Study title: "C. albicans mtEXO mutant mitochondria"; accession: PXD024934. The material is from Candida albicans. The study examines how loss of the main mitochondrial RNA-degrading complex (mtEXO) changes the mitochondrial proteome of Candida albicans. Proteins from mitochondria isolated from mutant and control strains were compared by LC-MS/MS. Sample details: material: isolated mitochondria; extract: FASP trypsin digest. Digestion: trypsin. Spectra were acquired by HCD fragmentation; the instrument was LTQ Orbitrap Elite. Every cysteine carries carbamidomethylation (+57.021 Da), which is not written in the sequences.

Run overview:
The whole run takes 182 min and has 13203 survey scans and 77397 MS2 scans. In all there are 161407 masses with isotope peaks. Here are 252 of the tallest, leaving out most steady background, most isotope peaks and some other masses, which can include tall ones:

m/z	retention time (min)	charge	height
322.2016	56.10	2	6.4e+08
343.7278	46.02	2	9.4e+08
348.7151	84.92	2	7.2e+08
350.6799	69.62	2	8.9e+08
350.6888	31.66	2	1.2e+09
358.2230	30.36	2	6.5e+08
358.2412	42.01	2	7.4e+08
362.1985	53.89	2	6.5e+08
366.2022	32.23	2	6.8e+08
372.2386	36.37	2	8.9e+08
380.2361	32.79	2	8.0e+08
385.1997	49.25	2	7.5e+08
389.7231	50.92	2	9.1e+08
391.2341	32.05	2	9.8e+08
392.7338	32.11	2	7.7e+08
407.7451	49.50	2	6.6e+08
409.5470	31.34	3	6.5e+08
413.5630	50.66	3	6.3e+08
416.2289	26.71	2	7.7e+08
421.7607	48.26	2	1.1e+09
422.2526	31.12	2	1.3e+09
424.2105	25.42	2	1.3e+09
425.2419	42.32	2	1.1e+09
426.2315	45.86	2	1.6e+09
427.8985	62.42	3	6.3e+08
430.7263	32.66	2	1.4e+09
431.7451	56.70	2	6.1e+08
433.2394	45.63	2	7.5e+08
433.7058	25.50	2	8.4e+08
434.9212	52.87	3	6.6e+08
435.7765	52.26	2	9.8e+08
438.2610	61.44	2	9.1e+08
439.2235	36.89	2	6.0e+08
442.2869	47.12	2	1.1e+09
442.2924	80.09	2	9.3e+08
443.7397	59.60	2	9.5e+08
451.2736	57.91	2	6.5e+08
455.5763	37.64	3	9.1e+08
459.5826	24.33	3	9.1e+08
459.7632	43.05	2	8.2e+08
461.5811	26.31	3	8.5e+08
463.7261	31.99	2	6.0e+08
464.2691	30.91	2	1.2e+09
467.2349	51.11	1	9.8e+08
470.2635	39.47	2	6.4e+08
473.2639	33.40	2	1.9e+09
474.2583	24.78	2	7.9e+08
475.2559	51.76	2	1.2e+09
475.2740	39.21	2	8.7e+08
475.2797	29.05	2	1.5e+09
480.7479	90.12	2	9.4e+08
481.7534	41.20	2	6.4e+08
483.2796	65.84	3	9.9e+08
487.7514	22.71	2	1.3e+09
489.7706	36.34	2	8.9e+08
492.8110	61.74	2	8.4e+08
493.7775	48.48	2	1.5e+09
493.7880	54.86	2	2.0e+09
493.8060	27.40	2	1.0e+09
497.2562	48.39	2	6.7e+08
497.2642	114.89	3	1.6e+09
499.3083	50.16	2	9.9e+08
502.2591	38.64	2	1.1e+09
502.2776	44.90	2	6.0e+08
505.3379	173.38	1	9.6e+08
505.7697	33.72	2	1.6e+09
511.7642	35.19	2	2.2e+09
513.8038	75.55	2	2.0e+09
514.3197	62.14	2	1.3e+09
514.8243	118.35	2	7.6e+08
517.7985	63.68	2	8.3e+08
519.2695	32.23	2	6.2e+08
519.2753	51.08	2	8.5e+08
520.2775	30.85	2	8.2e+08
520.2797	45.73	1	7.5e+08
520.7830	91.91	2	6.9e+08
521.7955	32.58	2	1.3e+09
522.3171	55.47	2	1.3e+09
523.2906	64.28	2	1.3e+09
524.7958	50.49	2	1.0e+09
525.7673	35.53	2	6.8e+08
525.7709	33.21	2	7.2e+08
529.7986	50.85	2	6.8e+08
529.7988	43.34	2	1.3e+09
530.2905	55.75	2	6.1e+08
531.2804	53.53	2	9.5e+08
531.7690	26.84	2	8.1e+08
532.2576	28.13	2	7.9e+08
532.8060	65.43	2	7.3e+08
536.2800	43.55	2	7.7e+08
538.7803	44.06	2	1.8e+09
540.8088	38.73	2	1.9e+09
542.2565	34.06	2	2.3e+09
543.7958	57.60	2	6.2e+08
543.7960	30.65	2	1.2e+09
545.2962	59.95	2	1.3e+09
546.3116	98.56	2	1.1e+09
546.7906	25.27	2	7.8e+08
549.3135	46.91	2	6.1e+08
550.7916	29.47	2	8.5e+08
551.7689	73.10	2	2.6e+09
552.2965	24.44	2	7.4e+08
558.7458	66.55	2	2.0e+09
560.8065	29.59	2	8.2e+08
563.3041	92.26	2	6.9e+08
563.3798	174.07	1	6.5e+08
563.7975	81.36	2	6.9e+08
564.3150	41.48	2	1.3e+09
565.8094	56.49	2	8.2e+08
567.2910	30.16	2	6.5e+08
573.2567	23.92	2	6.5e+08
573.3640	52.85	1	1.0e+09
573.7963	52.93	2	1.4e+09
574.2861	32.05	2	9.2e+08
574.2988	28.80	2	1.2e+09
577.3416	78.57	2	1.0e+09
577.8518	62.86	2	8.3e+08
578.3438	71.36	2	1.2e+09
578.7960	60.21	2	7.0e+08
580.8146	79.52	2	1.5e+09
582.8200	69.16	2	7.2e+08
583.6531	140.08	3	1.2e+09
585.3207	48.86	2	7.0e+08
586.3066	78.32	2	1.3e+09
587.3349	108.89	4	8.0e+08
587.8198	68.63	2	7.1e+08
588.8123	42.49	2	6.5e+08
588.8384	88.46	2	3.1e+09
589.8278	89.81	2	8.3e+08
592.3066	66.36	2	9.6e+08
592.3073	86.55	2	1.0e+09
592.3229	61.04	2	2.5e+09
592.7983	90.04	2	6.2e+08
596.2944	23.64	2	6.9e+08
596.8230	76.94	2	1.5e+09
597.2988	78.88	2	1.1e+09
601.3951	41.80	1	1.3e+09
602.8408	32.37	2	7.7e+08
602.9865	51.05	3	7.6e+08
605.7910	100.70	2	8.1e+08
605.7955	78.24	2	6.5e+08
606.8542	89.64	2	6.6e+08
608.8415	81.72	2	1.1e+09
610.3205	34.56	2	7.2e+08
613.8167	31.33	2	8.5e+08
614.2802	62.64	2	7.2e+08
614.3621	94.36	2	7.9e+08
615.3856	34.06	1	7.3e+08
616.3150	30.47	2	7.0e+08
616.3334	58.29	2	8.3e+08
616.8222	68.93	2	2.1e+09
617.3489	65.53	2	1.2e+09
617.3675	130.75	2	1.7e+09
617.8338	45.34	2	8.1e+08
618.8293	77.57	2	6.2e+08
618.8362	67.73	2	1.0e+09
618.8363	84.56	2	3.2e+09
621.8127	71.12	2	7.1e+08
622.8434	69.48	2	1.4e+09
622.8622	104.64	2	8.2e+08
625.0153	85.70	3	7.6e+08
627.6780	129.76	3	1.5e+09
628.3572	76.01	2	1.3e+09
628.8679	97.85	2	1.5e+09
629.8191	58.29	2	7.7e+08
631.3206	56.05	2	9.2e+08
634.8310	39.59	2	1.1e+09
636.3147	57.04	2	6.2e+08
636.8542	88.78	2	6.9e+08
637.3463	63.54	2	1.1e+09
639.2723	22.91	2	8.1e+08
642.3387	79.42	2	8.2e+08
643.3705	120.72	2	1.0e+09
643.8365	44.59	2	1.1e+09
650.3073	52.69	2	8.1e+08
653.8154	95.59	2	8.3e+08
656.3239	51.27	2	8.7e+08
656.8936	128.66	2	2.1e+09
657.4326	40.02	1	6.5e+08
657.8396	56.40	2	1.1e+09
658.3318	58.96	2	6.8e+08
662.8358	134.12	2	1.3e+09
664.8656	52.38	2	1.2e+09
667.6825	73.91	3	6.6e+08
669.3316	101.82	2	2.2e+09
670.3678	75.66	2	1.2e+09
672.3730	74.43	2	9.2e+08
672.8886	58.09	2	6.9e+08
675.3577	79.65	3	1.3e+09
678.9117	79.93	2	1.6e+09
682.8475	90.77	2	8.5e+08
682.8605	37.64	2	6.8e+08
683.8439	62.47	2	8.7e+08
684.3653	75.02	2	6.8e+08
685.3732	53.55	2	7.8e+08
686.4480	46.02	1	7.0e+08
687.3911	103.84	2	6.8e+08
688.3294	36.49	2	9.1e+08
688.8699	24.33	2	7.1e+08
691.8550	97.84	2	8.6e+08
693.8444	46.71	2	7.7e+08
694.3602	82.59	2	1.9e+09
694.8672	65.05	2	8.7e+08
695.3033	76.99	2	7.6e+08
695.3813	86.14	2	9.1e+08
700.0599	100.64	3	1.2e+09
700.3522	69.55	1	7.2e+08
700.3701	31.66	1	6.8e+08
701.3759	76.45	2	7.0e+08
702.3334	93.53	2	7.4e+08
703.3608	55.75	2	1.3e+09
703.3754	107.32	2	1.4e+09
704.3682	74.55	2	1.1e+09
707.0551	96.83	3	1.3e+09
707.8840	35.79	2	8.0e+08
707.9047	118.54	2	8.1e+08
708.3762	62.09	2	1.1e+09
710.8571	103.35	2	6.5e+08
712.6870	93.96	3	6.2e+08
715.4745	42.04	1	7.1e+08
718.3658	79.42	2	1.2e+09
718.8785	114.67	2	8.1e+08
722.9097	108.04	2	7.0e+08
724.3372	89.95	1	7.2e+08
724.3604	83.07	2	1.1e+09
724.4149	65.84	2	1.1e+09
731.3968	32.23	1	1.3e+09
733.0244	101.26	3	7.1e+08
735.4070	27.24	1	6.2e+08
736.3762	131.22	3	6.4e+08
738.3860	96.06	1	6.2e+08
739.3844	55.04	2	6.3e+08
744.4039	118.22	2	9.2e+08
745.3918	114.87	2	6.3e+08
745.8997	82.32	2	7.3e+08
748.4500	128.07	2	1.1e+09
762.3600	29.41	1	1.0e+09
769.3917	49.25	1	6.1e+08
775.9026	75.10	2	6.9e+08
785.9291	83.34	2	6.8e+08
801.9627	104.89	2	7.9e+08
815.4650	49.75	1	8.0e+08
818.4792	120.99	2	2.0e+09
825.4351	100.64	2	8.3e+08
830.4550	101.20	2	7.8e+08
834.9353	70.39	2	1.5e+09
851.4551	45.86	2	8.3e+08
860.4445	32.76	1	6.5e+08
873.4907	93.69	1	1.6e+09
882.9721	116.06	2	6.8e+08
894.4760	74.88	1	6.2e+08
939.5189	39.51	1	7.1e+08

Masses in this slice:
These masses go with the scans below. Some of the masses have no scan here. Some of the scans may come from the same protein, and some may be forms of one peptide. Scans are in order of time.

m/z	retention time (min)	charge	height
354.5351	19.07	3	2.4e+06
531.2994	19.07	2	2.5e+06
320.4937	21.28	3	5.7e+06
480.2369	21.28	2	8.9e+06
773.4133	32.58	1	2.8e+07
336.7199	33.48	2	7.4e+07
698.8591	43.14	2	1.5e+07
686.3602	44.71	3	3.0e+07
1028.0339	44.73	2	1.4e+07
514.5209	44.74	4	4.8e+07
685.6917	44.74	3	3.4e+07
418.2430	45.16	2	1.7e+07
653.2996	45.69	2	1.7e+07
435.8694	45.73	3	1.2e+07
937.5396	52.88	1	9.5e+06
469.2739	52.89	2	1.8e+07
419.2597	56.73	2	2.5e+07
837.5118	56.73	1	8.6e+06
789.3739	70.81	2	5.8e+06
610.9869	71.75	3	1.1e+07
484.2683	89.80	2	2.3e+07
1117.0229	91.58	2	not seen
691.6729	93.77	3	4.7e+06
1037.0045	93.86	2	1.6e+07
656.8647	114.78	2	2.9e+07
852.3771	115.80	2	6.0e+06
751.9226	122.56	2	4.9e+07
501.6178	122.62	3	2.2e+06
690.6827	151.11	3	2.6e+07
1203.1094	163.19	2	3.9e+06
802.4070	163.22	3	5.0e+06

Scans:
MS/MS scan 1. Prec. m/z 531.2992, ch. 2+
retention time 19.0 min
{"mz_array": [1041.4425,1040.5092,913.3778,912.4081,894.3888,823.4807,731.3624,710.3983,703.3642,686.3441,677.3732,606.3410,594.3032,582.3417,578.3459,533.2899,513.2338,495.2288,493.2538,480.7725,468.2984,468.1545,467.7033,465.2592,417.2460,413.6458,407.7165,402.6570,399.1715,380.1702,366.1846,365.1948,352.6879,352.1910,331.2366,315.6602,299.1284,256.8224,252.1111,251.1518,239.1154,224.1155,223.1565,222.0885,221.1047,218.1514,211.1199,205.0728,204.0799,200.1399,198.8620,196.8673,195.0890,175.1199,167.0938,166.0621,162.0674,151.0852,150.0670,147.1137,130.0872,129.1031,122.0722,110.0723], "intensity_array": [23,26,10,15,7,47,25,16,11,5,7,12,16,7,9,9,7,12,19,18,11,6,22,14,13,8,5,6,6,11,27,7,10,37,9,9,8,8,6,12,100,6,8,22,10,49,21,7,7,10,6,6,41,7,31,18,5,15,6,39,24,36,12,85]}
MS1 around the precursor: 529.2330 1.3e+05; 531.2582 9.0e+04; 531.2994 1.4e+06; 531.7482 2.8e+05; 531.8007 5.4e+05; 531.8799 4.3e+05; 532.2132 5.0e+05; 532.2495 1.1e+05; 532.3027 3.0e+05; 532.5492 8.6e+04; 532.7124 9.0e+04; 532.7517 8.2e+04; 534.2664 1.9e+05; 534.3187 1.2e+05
Peptide call: THLQNHIAK
Reliability: very high, 99%
Source protein: Cystathionine beta-lyase (CAALFM_C200390CA, Q5ACX5)
Marked peaks:
239.1154	b2
110.0723	immonium H
218.1514	y2
823.4807	y7
147.1137	y1
129.1031	y1-H2O
366.1846	b6++
731.3624	b6
130.0872	y1-NH3
211.1199	a2
493.2538	internal-HLQN
480.7725	y8++
710.3983	y6
594.3032	b5
251.1518	internal-HL
703.3642	a6
468.2984	y4
380.1702	internal-QNH
221.1047	b2-H2O
200.1399	y2-H2O
331.2366	y3
223.1565	internal-HL-CO
582.3417	y5
365.1948	internal-NHI
252.1111	internal-NH
224.1155	internal-NH-CO

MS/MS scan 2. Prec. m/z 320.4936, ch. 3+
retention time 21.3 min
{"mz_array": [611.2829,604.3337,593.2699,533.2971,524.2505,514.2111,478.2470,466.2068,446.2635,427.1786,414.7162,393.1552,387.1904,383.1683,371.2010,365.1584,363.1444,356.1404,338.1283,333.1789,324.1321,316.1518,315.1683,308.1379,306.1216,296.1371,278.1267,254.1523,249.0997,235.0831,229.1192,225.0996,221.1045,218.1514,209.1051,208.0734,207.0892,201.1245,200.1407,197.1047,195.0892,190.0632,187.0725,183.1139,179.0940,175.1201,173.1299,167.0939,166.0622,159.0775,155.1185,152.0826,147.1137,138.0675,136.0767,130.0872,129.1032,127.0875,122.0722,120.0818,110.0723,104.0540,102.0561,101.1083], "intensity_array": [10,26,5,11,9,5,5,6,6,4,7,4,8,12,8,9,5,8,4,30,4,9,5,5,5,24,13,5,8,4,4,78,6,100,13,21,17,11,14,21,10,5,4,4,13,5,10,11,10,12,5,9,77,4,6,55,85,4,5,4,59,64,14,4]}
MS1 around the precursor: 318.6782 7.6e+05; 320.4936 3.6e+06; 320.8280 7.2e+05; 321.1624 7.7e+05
Peptide call: MSHASIDAK
Reliability: very high, 99%
Source protein: Cystathionine beta-lyase (CAALFM_C200390CA, Q5ACX5)
Marked peaks:
218.1514	y2
129.1032	y1-H2O
225.0996	internal-SH
147.1137	y1
104.0540	immonium M
110.0723	immonium H
130.0872	y1-NH3
333.1789	y3
604.3337	y6
296.1371	internal-SHA
197.1047	internal-SH-CO
207.0892	internal-SH-H2O
200.1407	y2-H2O
209.1051	internal-HA
278.1267	internal-SHA-H2O
159.0775	internal-AS
383.1683	internal-SHAS
533.2971	y5
201.1245	y2-NH3
167.0939	y3++
316.1518	y3-NH3
371.2010	y7++
356.1404	b3
387.1904	internal-ASID
414.7162	y8++
446.2635	y4
514.2111	b5
315.1683	y3-H2O
229.1192	internal-ID
101.1083	immonium K
338.1283	b3-H2O
427.1786	b4
187.0725	internal-DA

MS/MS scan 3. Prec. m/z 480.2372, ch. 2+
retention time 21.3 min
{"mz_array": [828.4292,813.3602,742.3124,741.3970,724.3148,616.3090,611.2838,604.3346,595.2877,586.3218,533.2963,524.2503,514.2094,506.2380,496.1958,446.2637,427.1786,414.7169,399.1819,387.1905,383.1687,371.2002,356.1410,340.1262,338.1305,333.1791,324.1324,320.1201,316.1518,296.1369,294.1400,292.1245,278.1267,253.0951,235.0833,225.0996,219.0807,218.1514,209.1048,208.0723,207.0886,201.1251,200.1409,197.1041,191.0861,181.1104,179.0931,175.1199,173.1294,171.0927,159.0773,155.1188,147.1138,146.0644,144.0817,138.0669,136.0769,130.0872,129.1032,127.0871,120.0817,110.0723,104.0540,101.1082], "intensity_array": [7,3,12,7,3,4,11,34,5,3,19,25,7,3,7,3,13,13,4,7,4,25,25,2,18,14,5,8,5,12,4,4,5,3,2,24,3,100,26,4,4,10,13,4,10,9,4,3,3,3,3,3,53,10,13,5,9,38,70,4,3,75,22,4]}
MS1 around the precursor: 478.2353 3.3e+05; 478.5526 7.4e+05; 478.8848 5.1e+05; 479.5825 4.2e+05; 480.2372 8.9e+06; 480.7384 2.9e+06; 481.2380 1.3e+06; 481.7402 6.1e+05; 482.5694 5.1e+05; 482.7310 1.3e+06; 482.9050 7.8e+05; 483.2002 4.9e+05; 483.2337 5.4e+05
Same neutral mass as scan 2, at another charge and at about the same time. The peaks in common include that scan's y1, y2, y3, y4, y5, y6, y7++ and y8++.
Peptide call: MSHASIDAK
Reliability: very high, 99%
Source protein: Cystathionine beta-lyase (CAALFM_C200390CA, Q5ACX5)
Marked peaks:
218.1514	y2
110.0723	immonium H
129.1032	y1-H2O
147.1138	y1
130.0872	y1-NH3
604.3346	y6
209.1048	internal-HA
356.1410	b3
371.2002	y7++
225.0996	internal-SH
104.0540	immonium M
533.2963	y5
338.1305	b3-H2O
333.1791	y3
427.1786	b4
414.7169	y8++
200.1409	y2-H2O
296.1369	internal-SHA
191.0861	a2
201.1251	y2-NH3
181.1104	internal-HA-CO
741.3970	y7
828.4292	y8
496.1958	b5-H2O
387.1905	internal-ASID
514.2094	b5
278.1267	internal-SHA-H2O
316.1518	y3-NH3
399.1819	a4
197.1041	internal-SH-CO
101.1082	immonium K
383.1687	internal-SHAS
207.0886	internal-SH-H2O
219.0807	b2
159.0773	internal-AS
446.2637	y4
724.3148	b7-H2O
586.3218	y6-H2O
813.3602	b8

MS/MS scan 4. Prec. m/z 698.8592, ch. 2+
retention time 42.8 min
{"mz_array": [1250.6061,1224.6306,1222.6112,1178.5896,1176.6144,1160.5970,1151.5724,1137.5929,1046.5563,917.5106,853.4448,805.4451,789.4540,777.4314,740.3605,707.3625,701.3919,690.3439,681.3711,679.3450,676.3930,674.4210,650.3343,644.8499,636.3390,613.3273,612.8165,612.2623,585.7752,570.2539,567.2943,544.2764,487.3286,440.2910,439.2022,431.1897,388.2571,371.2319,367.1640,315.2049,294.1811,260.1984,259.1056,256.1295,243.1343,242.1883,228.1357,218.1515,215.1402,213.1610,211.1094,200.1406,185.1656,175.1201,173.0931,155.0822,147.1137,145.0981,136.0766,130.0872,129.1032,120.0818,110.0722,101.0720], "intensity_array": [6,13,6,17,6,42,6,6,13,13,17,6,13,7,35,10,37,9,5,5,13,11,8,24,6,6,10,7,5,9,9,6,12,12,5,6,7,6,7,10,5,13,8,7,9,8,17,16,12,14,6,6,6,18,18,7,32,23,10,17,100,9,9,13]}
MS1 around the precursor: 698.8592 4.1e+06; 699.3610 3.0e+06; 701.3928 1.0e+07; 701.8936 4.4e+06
Peptide call: unassigned

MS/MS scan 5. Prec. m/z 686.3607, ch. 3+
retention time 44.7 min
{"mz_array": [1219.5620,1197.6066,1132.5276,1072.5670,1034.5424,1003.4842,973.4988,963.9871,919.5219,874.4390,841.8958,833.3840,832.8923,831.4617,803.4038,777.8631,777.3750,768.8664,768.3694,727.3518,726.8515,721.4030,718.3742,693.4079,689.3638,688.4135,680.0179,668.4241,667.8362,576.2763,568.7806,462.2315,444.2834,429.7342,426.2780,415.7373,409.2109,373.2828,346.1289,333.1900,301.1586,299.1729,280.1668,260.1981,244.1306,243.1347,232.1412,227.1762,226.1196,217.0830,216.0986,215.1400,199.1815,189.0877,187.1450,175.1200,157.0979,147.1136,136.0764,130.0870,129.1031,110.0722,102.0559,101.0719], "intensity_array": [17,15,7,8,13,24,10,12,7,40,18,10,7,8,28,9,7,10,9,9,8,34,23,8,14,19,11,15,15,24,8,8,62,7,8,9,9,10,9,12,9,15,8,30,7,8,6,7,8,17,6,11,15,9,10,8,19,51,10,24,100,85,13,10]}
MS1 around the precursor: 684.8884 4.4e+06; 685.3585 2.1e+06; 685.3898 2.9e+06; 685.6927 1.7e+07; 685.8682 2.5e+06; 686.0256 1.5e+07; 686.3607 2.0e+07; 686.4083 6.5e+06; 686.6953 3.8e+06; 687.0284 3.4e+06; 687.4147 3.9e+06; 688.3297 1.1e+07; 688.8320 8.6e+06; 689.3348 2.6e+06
Peptide call: KGDIVAHHYDTTNTELIK with an M+2 precursor
Reliability: very high, 99%
Source protein: Cystathionine beta-lyase (CAALFM_C200390CA, Q5ACX5)
Marked peaks:
129.1031	y1-H2O
110.0722	immonium H
147.1136	y1
721.4030	b7
260.1981	y2
130.0870	y1-NH3
841.8958	b15++
217.0830	internal-DT
1197.6066	y10
667.8362	y11++
199.1815	internal-LI-CO
102.0559	immonium E
1034.5424	y9
963.9871	y17++
680.0179	prec-NH3+++
215.1400	internal-EL-CO
187.1450	y3++
136.0764	immonium Y
768.8664	b14-NH3++
373.2828	y3
833.3840	b15-NH3++
727.3518	b13++ 13C
768.3694	b14-H2O++
189.0877	internal-DT-CO
568.7806	b10++
726.8515	b13++
243.1347	internal-EL
693.4079	a7
429.7342	b8++
919.5219	y8
777.3750	b14++
227.1762	internal-LI
832.8923	b15-H2O++
216.0986	internal-TN

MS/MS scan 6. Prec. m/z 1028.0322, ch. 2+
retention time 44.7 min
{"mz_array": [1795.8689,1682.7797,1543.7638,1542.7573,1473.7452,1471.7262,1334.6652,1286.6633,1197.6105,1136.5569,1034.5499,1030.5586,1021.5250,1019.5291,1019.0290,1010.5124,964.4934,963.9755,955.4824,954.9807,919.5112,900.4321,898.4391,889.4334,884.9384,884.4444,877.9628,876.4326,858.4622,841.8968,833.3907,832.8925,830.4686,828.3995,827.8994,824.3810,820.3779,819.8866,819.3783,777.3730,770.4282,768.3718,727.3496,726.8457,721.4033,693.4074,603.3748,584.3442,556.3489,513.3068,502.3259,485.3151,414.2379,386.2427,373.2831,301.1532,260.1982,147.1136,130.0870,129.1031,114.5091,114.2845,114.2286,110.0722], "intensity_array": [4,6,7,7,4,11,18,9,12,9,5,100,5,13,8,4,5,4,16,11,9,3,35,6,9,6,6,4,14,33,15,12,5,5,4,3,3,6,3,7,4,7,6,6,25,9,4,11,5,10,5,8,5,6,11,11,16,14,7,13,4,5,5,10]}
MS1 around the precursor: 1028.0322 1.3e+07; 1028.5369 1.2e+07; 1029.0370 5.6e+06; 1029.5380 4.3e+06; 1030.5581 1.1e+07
Peptide call: KGDIVAHHYDTTNTELIK
Reliability: very high, 99%
Source protein: Cystathionine beta-lyase (CAALFM_C200390CA, Q5ACX5)
Marked peaks:
898.4391	b16++
841.8968	b15++
721.4033	b7
1334.6652	y11
260.1982	y2
955.4824	b17++ 13C
833.3907	b15-NH3++
858.4622	b8
147.1136	y1
129.1031	y1-H2O
1019.5291	prec-NH3++
1197.6105	y10
832.8925	b15-H2O++
954.9807	b17++
1471.7262	y12
373.2831	y3
584.3442	b6
301.1532	b3
513.3068	b5
110.0722	immonium H
919.5112	y8
693.4074	a7
1136.5569	b10
1019.0290	prec-H2O++
130.0870	y1-NH3
777.3730	b14++
1543.7638	y13 13C
768.3718	b14-H2O++
1542.7573	y13
889.4334	b16-H2O++
877.9628	y15++
386.2427	a4
727.3496	b13++ 13C
1682.7797	b15
726.8457	b13++
1034.5499	y9
1021.5250	b9
414.2379	b4
830.4686	a8
556.3489	a6
502.3259	y4
1795.8689	b16
603.3748	y5

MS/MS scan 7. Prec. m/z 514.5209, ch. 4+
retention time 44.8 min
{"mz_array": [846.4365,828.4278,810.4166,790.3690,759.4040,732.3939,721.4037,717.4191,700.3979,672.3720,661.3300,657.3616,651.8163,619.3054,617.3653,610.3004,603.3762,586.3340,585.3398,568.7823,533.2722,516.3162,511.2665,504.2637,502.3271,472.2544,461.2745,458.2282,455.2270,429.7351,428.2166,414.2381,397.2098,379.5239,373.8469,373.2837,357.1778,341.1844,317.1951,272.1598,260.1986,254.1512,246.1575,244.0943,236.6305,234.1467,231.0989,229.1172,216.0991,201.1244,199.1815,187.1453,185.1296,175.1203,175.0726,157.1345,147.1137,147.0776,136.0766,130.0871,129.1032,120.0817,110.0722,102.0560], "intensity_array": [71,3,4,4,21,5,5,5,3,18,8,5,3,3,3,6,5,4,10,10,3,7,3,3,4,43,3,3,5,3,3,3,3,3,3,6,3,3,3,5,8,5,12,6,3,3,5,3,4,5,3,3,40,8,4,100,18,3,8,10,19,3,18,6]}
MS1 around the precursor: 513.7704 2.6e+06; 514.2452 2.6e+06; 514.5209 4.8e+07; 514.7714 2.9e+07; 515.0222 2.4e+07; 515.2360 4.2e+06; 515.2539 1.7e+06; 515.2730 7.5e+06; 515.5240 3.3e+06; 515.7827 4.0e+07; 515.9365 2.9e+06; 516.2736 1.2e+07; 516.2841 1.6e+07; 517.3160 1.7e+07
Same neutral mass as scan 6, in a different charge state and at about the same time. The peaks in common include scan 6's b4, b7, y1, y2, y3, y4 and y5.
Peptide call: KGDIVAHHYDTTNTELIK
Reliability: very high, 99%
Source protein: Cystathionine beta-lyase (CAALFM_C200390CA, Q5ACX5)
Marked peaks:
129.1032	y1-H2O
110.0722	immonium H
147.1137	y1
130.0871	y1-NH3
568.7823	b10++
136.0766	immonium Y
260.1986	y2
102.0560	immonium E
373.2837	y3
610.3004	b11-H2O++
717.4191	y6
721.4037	b7
603.3762	y5
502.3271	y4
429.7351	b8++
187.1453	y3++
414.2381	b4
511.2665	b9++
700.3979	y6-NH3
341.1844	b9+++
397.2098	b4-NH3
458.2282	internal-NTEL
619.3054	b11++
379.5239	b10+++

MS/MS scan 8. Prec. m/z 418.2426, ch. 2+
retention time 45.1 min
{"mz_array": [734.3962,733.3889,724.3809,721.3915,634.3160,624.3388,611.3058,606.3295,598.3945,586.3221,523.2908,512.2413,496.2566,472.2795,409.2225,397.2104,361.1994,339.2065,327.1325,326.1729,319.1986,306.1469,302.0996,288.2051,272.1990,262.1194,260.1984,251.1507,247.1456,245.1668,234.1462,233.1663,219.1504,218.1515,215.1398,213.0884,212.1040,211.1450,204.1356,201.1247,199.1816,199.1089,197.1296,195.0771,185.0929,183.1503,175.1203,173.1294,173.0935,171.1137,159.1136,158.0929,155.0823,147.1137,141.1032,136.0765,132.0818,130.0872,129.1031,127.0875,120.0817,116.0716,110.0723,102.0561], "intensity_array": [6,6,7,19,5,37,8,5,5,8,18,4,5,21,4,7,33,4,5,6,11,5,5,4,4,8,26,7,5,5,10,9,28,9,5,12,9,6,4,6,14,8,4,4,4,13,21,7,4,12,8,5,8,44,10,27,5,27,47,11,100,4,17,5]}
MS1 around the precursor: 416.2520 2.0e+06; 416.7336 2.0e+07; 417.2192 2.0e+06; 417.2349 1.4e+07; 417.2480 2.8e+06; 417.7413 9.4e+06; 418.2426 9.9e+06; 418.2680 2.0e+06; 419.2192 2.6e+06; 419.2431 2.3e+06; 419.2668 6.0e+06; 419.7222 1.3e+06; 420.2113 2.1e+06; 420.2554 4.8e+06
Peptide call: LPTGFTAK with an M+1 precursor
Reliability: very high, 99%
Source protein: Ferroxidase (FET34, A0A1D8PPC9)
Marked peaks:
120.0817	immonium F
129.1031	y1-H2O
147.1137	y1
624.3388	y6
361.1994	y7++
130.0872	y1-NH3
721.3915	y7
523.2908	y5
183.1503	a2
171.1137	internal-PT-CO
319.1986	y3
218.1515	y2
199.1089	internal-PT
155.0823	internal-TA-H2O
211.1450	b2
201.1247	y2-NH3
606.3295	y6-H2O
306.1469	internal-TGF
173.0935	internal-TA

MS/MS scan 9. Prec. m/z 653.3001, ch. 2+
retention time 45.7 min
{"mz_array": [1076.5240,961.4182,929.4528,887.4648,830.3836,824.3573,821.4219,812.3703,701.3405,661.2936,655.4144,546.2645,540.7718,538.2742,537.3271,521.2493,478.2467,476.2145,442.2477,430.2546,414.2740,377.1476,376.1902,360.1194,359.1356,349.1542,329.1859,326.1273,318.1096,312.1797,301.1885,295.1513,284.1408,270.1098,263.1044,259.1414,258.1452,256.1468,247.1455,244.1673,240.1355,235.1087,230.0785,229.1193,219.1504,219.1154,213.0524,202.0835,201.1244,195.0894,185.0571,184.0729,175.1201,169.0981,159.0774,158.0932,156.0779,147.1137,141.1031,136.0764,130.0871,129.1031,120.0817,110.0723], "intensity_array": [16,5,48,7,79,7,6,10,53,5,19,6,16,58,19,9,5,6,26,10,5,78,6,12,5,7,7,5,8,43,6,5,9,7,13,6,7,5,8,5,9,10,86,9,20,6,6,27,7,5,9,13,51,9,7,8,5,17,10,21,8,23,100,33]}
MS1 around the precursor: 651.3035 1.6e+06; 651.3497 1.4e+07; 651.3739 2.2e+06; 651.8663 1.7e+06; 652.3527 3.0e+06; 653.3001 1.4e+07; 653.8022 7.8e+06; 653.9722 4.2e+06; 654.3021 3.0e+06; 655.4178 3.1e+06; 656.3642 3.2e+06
Peptide call: NDFVEYPEHR
Reliability: very high, 99%
Source protein: Exportin (CRM1, A0A1D8PRR9)
Marked peaks:
120.0817	immonium F
230.0785	b2
830.3836	y6
377.1476	b3
538.2742	y4
701.3405	y5
175.1201	y1
929.4528	y7
312.1797	y2
110.0723	immonium H
202.0835	a2
136.0764	immonium Y
219.1504	internal-FV-CO
1076.5240	y8
263.1044	internal-DF
360.1194	b3-NH3
235.1087	internal-DF-CO
812.3703	y6-H2O
229.1193	internal-VE
521.2493	y4-NH3
158.0932	y1-NH3
247.1455	internal-FV
201.1244	internal-VE-CO
349.1542	a3
476.2145	b4
213.0524	b2-NH3
376.1902	internal-FVE
359.1356	b3-H2O
295.1513	y2-NH3

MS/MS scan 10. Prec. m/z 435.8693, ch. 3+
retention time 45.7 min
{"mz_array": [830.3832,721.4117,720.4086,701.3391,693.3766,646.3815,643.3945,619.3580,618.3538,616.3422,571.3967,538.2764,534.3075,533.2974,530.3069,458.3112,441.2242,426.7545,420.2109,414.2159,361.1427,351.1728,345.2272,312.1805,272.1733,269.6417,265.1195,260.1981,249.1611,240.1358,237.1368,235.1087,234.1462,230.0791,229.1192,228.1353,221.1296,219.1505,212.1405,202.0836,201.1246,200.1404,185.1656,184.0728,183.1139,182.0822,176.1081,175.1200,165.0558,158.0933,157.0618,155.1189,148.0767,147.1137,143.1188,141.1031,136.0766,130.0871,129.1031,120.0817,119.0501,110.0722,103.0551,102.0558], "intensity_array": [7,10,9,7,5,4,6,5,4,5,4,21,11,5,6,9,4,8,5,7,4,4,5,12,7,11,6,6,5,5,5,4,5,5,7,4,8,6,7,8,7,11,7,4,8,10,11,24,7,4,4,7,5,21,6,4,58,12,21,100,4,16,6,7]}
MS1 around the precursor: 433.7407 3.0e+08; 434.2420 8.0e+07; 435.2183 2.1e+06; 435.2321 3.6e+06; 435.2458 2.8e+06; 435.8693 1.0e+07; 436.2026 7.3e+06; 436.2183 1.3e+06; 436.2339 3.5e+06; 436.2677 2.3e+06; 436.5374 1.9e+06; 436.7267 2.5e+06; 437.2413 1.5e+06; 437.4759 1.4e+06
The same neutral mass as scan 9, at another charge and at about the same time. Shared peaks include that scan's b2, y1, y2, y4, y5 and y6.
Peptide call: NDFVEYPEHR
Reliability: very high, 99%
Source protein: Exportin (CRM1, A0A1D8PRR9)
Marked peaks:
120.0817	immonium F
136.0766	immonium Y
175.1200	y1
538.2764	y4
110.0722	immonium H
312.1805	y2
269.6417	y4++
202.0836	a2
229.1192	internal-VE
701.3391	y5
102.0558	immonium E
201.1246	internal-VE-CO
830.3832	y6
230.0791	b2
148.0767	y2-NH3++
158.0933	y1-NH3
351.1728	y5++
441.2242	y3

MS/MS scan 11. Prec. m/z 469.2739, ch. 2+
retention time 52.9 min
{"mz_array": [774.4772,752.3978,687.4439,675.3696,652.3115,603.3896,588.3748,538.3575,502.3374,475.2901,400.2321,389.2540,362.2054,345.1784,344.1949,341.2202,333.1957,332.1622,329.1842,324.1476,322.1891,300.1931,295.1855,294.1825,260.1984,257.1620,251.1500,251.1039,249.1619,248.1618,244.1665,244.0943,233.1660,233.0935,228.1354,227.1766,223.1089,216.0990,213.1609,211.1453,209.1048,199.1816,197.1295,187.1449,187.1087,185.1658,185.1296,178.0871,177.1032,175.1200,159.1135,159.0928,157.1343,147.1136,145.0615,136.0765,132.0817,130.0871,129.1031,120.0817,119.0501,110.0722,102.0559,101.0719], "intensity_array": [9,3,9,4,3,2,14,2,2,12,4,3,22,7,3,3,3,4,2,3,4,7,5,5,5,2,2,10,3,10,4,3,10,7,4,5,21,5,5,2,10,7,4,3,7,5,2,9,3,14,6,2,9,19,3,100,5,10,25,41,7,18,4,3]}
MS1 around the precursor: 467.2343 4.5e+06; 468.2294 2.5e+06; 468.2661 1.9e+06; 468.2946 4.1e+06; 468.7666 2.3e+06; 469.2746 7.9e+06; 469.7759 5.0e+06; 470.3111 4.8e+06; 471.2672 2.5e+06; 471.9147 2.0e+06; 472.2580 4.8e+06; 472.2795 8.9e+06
Peptide call: YSVLINTK
Reliability: very high, 99%
Source protein: Ferroxidase (FET34, A0A1D8PPC9)
Marked peaks:
136.0765	immonium Y
129.1031	y1-H2O
362.2054	y3
223.1089	a2
147.1136	y1
588.3748	y5
475.2901	y4
251.1039	b2
248.1618	y2
130.0871	y1-NH3
774.4772	y7
687.4439	y6
187.1087	internal-SV
233.0935	b2-H2O
199.1816	internal-LI-CO
300.1931	internal-SVL
345.1784	y3-NH3
159.1135	internal-SV-CO
213.1609	internal-VL
185.1658	internal-VL-CO
216.0990	internal-NT
227.1766	internal-LI
228.1354	internal-IN
332.1622	b3-H2O
341.2202	internal-LIN
344.1949	y3-H2O
329.1842	internal-INT

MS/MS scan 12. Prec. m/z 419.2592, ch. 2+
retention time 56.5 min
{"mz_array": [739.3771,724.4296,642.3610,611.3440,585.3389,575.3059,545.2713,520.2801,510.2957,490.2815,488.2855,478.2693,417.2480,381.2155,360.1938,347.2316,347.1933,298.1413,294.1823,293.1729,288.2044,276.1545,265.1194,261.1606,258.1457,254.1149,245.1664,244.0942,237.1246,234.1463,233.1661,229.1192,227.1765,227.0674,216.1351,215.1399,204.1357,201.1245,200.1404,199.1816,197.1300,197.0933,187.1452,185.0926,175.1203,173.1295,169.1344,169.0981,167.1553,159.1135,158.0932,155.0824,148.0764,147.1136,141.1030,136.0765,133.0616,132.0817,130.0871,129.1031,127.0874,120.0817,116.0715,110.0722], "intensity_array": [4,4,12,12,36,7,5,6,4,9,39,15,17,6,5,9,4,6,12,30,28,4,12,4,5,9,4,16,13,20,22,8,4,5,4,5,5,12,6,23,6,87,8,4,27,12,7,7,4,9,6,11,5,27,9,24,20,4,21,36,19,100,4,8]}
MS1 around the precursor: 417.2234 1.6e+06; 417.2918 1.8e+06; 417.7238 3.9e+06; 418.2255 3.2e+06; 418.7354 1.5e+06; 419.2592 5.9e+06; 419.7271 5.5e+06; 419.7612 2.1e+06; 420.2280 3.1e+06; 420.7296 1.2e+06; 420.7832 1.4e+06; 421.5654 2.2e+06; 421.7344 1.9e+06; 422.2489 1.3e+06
Peptide call: LLTYLSK
Reliability: very high, 99%
Source protein: Cystathionine beta-lyase (CAALFM_C200390CA, Q5ACX5)
Marked peaks:
129.1031	y1-H2O
147.1136	y1
136.0765	immonium Y
199.1816	a2
130.0871	y1-NH3
234.1463	y2
611.3440	y5
347.2316	y3
724.4296	y6
216.1351	y2-H2O
227.1765	b2
510.2957	y4

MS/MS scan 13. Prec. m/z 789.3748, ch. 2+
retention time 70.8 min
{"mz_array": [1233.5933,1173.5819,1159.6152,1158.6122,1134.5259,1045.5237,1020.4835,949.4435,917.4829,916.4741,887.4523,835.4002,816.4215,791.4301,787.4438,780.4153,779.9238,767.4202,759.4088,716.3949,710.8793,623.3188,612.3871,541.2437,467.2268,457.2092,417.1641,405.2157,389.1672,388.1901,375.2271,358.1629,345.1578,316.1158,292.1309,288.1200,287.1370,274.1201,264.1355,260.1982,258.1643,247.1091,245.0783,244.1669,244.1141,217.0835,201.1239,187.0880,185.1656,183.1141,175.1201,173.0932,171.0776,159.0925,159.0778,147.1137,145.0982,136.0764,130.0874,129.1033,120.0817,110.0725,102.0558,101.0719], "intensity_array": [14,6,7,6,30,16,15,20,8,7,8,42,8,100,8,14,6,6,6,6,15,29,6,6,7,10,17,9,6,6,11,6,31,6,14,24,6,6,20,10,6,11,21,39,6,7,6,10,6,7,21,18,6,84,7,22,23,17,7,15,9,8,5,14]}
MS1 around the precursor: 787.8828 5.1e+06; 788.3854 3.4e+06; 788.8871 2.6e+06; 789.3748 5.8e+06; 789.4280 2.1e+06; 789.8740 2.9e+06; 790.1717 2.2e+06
Peptide call: TGWVNANPDGVYER
Reliability: very high, 99%
Source protein: Ferroxidase (FET34, A0A1D8PPC9)
Marked peaks:
159.0925	immonium W
835.4002	y7
345.1578	b3
1134.5259	y10
623.3188	y5
175.1201	y1
949.4435	y8
136.0764	immonium Y
1020.4835	y9
1233.5933	y11
159.0778	b2
467.2268	y3
287.1370	y2-NH3
541.2437	b5-NH3
102.0558	immonium E

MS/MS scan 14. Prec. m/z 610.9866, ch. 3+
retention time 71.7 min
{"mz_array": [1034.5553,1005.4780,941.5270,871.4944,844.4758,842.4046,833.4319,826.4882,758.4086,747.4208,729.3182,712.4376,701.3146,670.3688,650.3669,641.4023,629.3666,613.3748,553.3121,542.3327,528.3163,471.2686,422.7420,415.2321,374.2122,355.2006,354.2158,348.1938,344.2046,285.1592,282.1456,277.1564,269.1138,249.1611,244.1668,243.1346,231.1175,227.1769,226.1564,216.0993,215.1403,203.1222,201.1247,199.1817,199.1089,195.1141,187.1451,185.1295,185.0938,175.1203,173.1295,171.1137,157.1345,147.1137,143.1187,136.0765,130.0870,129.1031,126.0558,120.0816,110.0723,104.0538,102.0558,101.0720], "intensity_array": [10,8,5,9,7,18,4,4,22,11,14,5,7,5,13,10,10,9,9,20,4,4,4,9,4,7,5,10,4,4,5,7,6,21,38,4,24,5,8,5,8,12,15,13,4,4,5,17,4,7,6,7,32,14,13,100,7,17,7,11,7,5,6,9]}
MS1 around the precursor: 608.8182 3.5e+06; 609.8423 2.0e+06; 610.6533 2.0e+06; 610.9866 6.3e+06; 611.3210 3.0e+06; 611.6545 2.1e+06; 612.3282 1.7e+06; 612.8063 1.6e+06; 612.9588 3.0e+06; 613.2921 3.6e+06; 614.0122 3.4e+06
Peptide call: VNDRDELYNAVGIQPK
Reliability: very high, 99%
Source protein: Cystathionine beta-lyase (CAALFM_C200390CA, Q5ACX5)
Marked peaks:
136.0765	immonium Y
244.1668	y2
542.3327	y5
842.4046	b7
129.1031	y1-H2O
729.3182	b6
147.1137	y1
641.4023	y6
101.0720	immonium Q
1005.4780	b8
226.1564	y2-H2O
130.0870	y1-NH3
355.2006	y3-NH3
102.0558	immonium E
354.2158	y3-H2O
712.4376	y7
826.4882	y8
285.1592	internal-NAV

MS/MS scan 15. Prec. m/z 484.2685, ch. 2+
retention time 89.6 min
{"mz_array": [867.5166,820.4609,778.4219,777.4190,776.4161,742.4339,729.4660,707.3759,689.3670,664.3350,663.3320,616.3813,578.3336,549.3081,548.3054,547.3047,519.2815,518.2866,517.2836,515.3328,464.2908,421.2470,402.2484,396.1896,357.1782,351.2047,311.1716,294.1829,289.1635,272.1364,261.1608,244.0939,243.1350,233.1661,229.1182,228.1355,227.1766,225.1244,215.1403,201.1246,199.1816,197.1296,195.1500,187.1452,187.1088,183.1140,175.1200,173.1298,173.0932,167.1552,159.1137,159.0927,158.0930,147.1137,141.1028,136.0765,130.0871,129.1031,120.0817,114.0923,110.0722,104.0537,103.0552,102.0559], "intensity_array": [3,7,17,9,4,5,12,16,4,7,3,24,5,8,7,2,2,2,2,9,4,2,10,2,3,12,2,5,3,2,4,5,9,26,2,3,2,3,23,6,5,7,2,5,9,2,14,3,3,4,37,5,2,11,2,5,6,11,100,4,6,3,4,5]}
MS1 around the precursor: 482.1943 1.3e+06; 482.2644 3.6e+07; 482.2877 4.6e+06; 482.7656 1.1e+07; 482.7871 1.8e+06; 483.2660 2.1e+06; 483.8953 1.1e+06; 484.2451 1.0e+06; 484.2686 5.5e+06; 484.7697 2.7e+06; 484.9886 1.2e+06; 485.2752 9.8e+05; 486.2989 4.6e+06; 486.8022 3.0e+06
Peptide call: FLENIGFK
Reliability: very high, 99%
Source protein: Cystathionine beta-lyase (CAALFM_C200390CA, Q5ACX5)
Marked peaks:
120.0817	immonium F
233.1661	a2
707.3759	y6
351.2047	y3
147.1137	y1
129.1031	y1-H2O
820.4609	y7
130.0871	y1-NH3
102.0559	immonium E
294.1829	y2
578.3336	y5
464.2908	y4
261.1608	b2
689.3670	y6-H2O
357.1782	internal-LEN

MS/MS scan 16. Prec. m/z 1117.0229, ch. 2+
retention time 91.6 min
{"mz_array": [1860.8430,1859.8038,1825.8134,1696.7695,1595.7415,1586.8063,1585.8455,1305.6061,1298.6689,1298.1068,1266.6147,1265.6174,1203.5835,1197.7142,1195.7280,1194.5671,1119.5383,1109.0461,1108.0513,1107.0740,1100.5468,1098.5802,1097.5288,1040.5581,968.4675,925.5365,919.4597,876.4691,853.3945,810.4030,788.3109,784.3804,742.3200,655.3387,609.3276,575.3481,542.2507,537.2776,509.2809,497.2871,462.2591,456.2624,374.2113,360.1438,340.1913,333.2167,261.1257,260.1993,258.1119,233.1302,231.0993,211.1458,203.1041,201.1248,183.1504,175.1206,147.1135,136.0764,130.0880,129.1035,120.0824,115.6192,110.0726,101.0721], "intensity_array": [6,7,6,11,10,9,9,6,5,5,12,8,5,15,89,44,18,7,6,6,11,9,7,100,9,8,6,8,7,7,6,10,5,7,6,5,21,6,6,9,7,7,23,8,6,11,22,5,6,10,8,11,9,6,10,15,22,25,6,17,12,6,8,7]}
Peptide call: YPLYTSDQAPEGTSNSDFLK
Reliability: very high, 99%
Source protein: Exportin (CRM1, A0A1D8PRR9)
Marked peaks:
1194.5671	y11
136.0764	immonium Y
374.2113	b3
261.1257	b2
147.1135	y1
129.1035	y1-H2O
1266.6147	y12 13C
120.0824	immonium F
1696.7695	y16
233.1302	a2
1595.7415	y15
968.4675	y9
1265.6174	y12
810.4030	y7
101.0721	immonium Q
1859.8038	y17
1097.5288	y10
509.2809	a4
609.3276	y5
130.0880	y1-NH3
537.2776	b4
260.1993	y2

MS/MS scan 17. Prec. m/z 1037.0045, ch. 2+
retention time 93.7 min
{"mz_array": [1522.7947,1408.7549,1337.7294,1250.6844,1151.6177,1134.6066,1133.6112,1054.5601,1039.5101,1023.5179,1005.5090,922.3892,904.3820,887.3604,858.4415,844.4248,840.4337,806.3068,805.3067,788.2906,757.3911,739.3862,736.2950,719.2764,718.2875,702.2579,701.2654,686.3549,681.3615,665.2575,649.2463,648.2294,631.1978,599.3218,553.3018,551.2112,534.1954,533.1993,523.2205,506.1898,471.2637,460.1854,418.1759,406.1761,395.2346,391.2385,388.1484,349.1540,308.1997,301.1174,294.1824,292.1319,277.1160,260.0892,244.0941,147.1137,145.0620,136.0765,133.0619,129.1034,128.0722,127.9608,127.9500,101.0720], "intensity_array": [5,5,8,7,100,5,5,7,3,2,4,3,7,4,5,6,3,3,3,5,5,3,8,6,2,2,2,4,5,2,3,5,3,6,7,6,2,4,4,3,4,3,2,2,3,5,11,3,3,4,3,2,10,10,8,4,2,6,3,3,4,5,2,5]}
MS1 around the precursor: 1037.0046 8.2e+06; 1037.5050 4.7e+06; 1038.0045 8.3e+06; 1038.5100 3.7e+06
Peptide call: SGDQYNASVPPLYQSATFK
Reliability: very high, 99%
Source protein: Cystathionine beta-lyase (CAALFM_C200390CA, Q5ACX5)
Marked peaks:
1151.6177	y10
388.1484	b4
260.0892	b3
1337.7294	y12
244.0941	internal-DQ
736.2950	b7
1250.6844	y11
553.3018	y5
904.3820	b9-H2O
1054.5601	y9
551.2112	b5
844.4248	y7
136.0765	immonium Y
599.3218	internal-PPLYQ
1134.6066	y10-H2O 13C
1133.6112	y10-H2O
648.2294	b6-NH3
101.0720	immonium Q
1408.7549	y13
1522.7947	y14
681.3615	y6
686.3549	internal-PPLYQS
533.1993	b5-H2O
471.2637	internal-PPLY
523.2205	a5
147.1137	y1
301.1174	internal-GDQ
349.1540	internal-YNA
308.1997	internal-PPL
806.3068	b8-NH3
294.1824	y2
129.1034	y1-H2O
395.2346	y3
922.3892	b9
145.0620	b2
292.1319	internal-QY
406.1761	internal-QYN
718.2875	b7-H2O
665.2575	b6

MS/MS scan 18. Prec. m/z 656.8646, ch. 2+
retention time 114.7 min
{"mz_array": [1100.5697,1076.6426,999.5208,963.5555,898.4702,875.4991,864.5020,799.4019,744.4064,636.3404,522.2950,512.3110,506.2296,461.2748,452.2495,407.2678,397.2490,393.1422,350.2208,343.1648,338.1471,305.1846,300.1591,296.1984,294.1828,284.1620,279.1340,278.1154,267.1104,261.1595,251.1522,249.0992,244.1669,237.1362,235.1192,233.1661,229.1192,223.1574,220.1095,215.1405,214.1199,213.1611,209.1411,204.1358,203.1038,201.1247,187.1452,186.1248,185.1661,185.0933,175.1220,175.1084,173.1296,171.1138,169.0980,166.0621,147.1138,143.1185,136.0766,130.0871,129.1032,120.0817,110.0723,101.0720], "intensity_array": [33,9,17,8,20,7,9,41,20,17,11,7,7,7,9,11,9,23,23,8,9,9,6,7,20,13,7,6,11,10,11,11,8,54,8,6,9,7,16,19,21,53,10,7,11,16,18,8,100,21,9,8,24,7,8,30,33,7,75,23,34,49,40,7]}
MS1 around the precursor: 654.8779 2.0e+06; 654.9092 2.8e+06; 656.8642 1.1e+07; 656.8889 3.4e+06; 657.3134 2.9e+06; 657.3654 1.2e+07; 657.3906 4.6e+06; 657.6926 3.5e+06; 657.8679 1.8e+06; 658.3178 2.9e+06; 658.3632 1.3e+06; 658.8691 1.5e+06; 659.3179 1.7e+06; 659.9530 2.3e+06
Peptide call: VLTTVYNDLFK
Reliability: very high, 99%
Source protein: Exportin (CRM1, A0A1D8PRR9)
Marked peaks:
185.1661	a2
136.0766	immonium Y
213.1611	b2
120.0817	immonium F
799.4019	y6
129.1032	y1-H2O
1100.5697	y9
147.1138	y1
173.1296	internal-TV-CO
393.1422	internal-YND
130.0871	y1-NH3
185.0933	internal-TT-H2O
294.1828	y2
898.4702	y7
215.1405	internal-LT
187.1452	internal-LT-CO
999.5208	y8
636.3404	y5
201.1247	internal-TV
203.1038	internal-TT
407.2678	y3
522.2950	y4
261.1595	internal-LF
229.1192	internal-DL
397.2490	b4-H2O
175.1084	internal-TT-CO
343.1648	internal-NDL
506.2296	internal-YNDL
296.1984	b3-H2O
233.1661	internal-LF-CO
278.1154	internal-YN

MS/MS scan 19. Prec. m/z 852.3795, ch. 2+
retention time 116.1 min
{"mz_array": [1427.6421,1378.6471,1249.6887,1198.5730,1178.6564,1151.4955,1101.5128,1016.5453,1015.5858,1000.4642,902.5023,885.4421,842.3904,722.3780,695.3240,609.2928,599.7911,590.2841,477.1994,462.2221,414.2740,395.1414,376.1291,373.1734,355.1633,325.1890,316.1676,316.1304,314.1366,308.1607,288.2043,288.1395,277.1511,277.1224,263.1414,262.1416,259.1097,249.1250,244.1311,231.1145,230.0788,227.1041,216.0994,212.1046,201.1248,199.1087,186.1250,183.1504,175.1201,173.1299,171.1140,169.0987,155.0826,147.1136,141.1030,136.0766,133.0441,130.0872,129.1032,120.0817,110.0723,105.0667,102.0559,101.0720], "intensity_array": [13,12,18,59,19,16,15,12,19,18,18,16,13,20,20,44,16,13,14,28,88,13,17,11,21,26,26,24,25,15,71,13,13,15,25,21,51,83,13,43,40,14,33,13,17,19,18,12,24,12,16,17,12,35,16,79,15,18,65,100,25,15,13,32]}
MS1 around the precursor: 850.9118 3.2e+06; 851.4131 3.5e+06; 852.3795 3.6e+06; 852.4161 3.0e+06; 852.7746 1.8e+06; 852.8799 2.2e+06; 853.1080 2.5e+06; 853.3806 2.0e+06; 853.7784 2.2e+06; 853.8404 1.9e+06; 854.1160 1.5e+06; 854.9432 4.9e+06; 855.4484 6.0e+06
Peptide call: EFGGDPTDYLFAEDK
Reliability: very high, 99%
Source protein: Exportin (CRM1, A0A1D8PRR9)
Marked peaks:
120.0817	immonium F
249.1250	a2
136.0766	immonium Y
129.1032	y1-H2O
1198.5730	y10
259.1097	b2-H2O
609.2928	y5
230.0788	internal-GGD
147.1136	y1
462.2221	y4
314.1366	internal-DPT
316.1304	b3-H2O
262.1416	y2
722.3780	y6
199.1087	internal-PT
1000.4642	y8
130.0872	y1-NH3
599.7911	y10++
885.4421	y7
171.1140	internal-PT-CO
1101.5128	y9
277.1224	b2
477.1994	internal-PTDY
244.1311	y2-H2O
102.0559	a1
1427.6421	y13
590.2841	internal-PTDYL
373.1734	y3-H2O

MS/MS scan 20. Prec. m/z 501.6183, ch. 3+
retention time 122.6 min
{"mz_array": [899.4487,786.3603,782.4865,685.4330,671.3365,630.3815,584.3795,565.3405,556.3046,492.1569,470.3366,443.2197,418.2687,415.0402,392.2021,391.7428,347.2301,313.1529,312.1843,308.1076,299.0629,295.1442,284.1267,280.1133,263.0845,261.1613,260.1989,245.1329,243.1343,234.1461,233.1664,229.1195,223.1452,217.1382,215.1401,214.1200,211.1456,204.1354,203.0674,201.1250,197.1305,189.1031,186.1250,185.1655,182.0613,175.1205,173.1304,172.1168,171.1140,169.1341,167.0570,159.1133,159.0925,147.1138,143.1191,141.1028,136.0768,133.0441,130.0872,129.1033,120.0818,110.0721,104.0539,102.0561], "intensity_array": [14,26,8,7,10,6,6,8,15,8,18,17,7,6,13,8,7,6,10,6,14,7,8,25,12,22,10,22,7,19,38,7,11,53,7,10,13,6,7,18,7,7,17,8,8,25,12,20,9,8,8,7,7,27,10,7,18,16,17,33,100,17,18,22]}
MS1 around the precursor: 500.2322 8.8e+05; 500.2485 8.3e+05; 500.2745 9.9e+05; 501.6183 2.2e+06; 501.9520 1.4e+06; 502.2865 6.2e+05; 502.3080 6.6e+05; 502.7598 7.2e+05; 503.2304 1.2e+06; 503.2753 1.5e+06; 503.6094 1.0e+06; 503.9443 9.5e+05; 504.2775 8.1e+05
Peptide call: MIFLESPTNPLIK
Reliability: very high, 99%
Source protein: Cystathionine beta-lyase (CAALFM_C200390CA, Q5ACX5)
Marked peaks:
120.0818	immonium F
217.1382	a2
129.1033	y1-H2O
147.1138	y1
102.0561	immonium E
245.1329	b2
470.3366	y4
104.0539	immonium M
130.0872	y1-NH3
392.2021	b3
260.1989	y2
391.7428	y7++
782.4865	y7
295.1442	internal-PTN-H2O
685.4330	y6
313.1529	internal-PTN
584.3795	y5

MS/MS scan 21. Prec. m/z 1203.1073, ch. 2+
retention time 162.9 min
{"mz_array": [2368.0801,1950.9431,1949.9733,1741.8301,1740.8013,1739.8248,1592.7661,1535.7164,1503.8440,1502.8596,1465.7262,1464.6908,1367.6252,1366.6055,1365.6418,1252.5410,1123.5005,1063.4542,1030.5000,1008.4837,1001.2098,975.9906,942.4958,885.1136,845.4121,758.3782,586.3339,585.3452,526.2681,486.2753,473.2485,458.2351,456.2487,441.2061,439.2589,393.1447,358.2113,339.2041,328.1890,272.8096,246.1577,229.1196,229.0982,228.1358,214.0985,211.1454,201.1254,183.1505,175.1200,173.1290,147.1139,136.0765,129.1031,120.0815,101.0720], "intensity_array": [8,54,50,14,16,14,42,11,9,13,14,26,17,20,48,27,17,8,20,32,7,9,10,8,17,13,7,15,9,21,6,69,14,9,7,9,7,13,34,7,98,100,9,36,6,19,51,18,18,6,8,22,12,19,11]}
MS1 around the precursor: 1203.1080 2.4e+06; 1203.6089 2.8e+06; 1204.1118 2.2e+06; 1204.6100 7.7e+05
Peptide call: DLVQPLFGAVLEDYSSNVPDAR
Reliability: very high, 99%
Source protein: Exportin (CRM1, A0A1D8PRR9)
Marked peaks:
229.1196	b2
246.1577	y2
458.2351	y4
201.1254	a2
1949.9733	y18
1365.6418	y12
1592.7661	y15
228.1358	internal-VQ
328.1890	b3
1008.4837	y9
1252.5410	y11
1464.6908	y13
136.0765	immonium Y
486.2753	internal-QPLF
1030.5000	y19-H2O++
211.1454	internal-PL
120.0815	immonium F
175.1200	y1
183.1505	internal-PL-CO
845.4121	y8
1123.5005	y10
585.3452	internal-PLFGAV
1739.8248	y16
456.2487	b4
339.2041	internal-QPL
758.3782	y7
101.0720	immonium Q
1535.7164	y14
441.2061	y4-NH3

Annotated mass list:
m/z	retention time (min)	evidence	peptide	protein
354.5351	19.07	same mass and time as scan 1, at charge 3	THLQNHIAK	Cystathionine beta-lyase (Q5ACX5)
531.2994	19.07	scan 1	THLQNHIAK	Cystathionine beta-lyase (Q5ACX5)
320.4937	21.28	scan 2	MSHASIDAK	Cystathionine beta-lyase (Q5ACX5)
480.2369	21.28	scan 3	MSHASIDAK	Cystathionine beta-lyase (Q5ACX5)
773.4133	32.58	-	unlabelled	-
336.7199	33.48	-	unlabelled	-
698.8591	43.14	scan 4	unlabelled	-
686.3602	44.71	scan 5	KGDIVAHHYDTTNTELIK with an M+2 precursor	Cystathionine beta-lyase (Q5ACX5)
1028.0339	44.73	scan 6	KGDIVAHHYDTTNTELIK	Cystathionine beta-lyase (Q5ACX5)
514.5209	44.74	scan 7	KGDIVAHHYDTTNTELIK	Cystathionine beta-lyase (Q5ACX5)
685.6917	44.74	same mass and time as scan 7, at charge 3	KGDIVAHHYDTTNTELIK	Cystathionine beta-lyase (Q5ACX5)
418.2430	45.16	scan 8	LPTGFTAK with an M+1 precursor	FET34
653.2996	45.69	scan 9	NDFVEYPEHR	CRM1
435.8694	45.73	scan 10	NDFVEYPEHR	CRM1
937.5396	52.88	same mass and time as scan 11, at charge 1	YSVLINTK	FET34
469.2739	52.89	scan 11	YSVLINTK	FET34
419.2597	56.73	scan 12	LLTYLSK	Cystathionine beta-lyase (Q5ACX5)
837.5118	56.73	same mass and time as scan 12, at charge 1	LLTYLSK	Cystathionine beta-lyase (Q5ACX5)
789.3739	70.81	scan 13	TGWVNANPDGVYER	FET34
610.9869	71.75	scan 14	VNDRDELYNAVGIQPK	Cystathionine beta-lyase (Q5ACX5)
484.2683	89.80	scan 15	FLENIGFK	Cystathionine beta-lyase (Q5ACX5)
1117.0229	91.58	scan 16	YPLYTSDQAPEGTSNSDFLK	CRM1
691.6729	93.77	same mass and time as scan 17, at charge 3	SGDQYNASVPPLYQSATFK	Cystathionine beta-lyase (Q5ACX5)
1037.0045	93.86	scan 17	SGDQYNASVPPLYQSATFK	Cystathionine beta-lyase (Q5ACX5)
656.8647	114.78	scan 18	VLTTVYNDLFK	CRM1
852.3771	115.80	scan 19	EFGGDPTDYLFAEDK	CRM1
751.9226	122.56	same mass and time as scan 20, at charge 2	MIFLESPTNPLIK	Cystathionine beta-lyase (Q5ACX5)
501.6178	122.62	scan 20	MIFLESPTNPLIK	Cystathionine beta-lyase (Q5ACX5)
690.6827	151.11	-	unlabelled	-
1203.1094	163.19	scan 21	DLVQPLFGAVLEDYSSNVPDAR	CRM1
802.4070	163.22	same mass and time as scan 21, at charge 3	DLVQPLFGAVLEDYSSNVPDAR	CRM1

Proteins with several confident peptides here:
- Scans 1, 2, 3, 5, 6, 7, 12, 14, 15, 17 and 20: 8 peptides of Cystathionine beta-lyase (CAALFM_C200390CA, Q5ACX5). These scans cover residues 18-36, 57-65, 108-132, 141-153, 268-275, 340-348 and 388-403 of its 404 residues.
- Scans 8, 11 and 13: 3 peptides of Ferroxidase (FET34, A0A1D8PPC9). These scans cover residues 30-43, 256-263 and 547-554 of its 625 residues.
- Scans 9, 10, 16, 18, 19 and 21: 5 peptides of Exportin (CRM1, A0A1D8PRR9). These scans cover residues 780-801, 841-850, 967-986, 1011-1021 and 1035-1049 of its 1079 residues.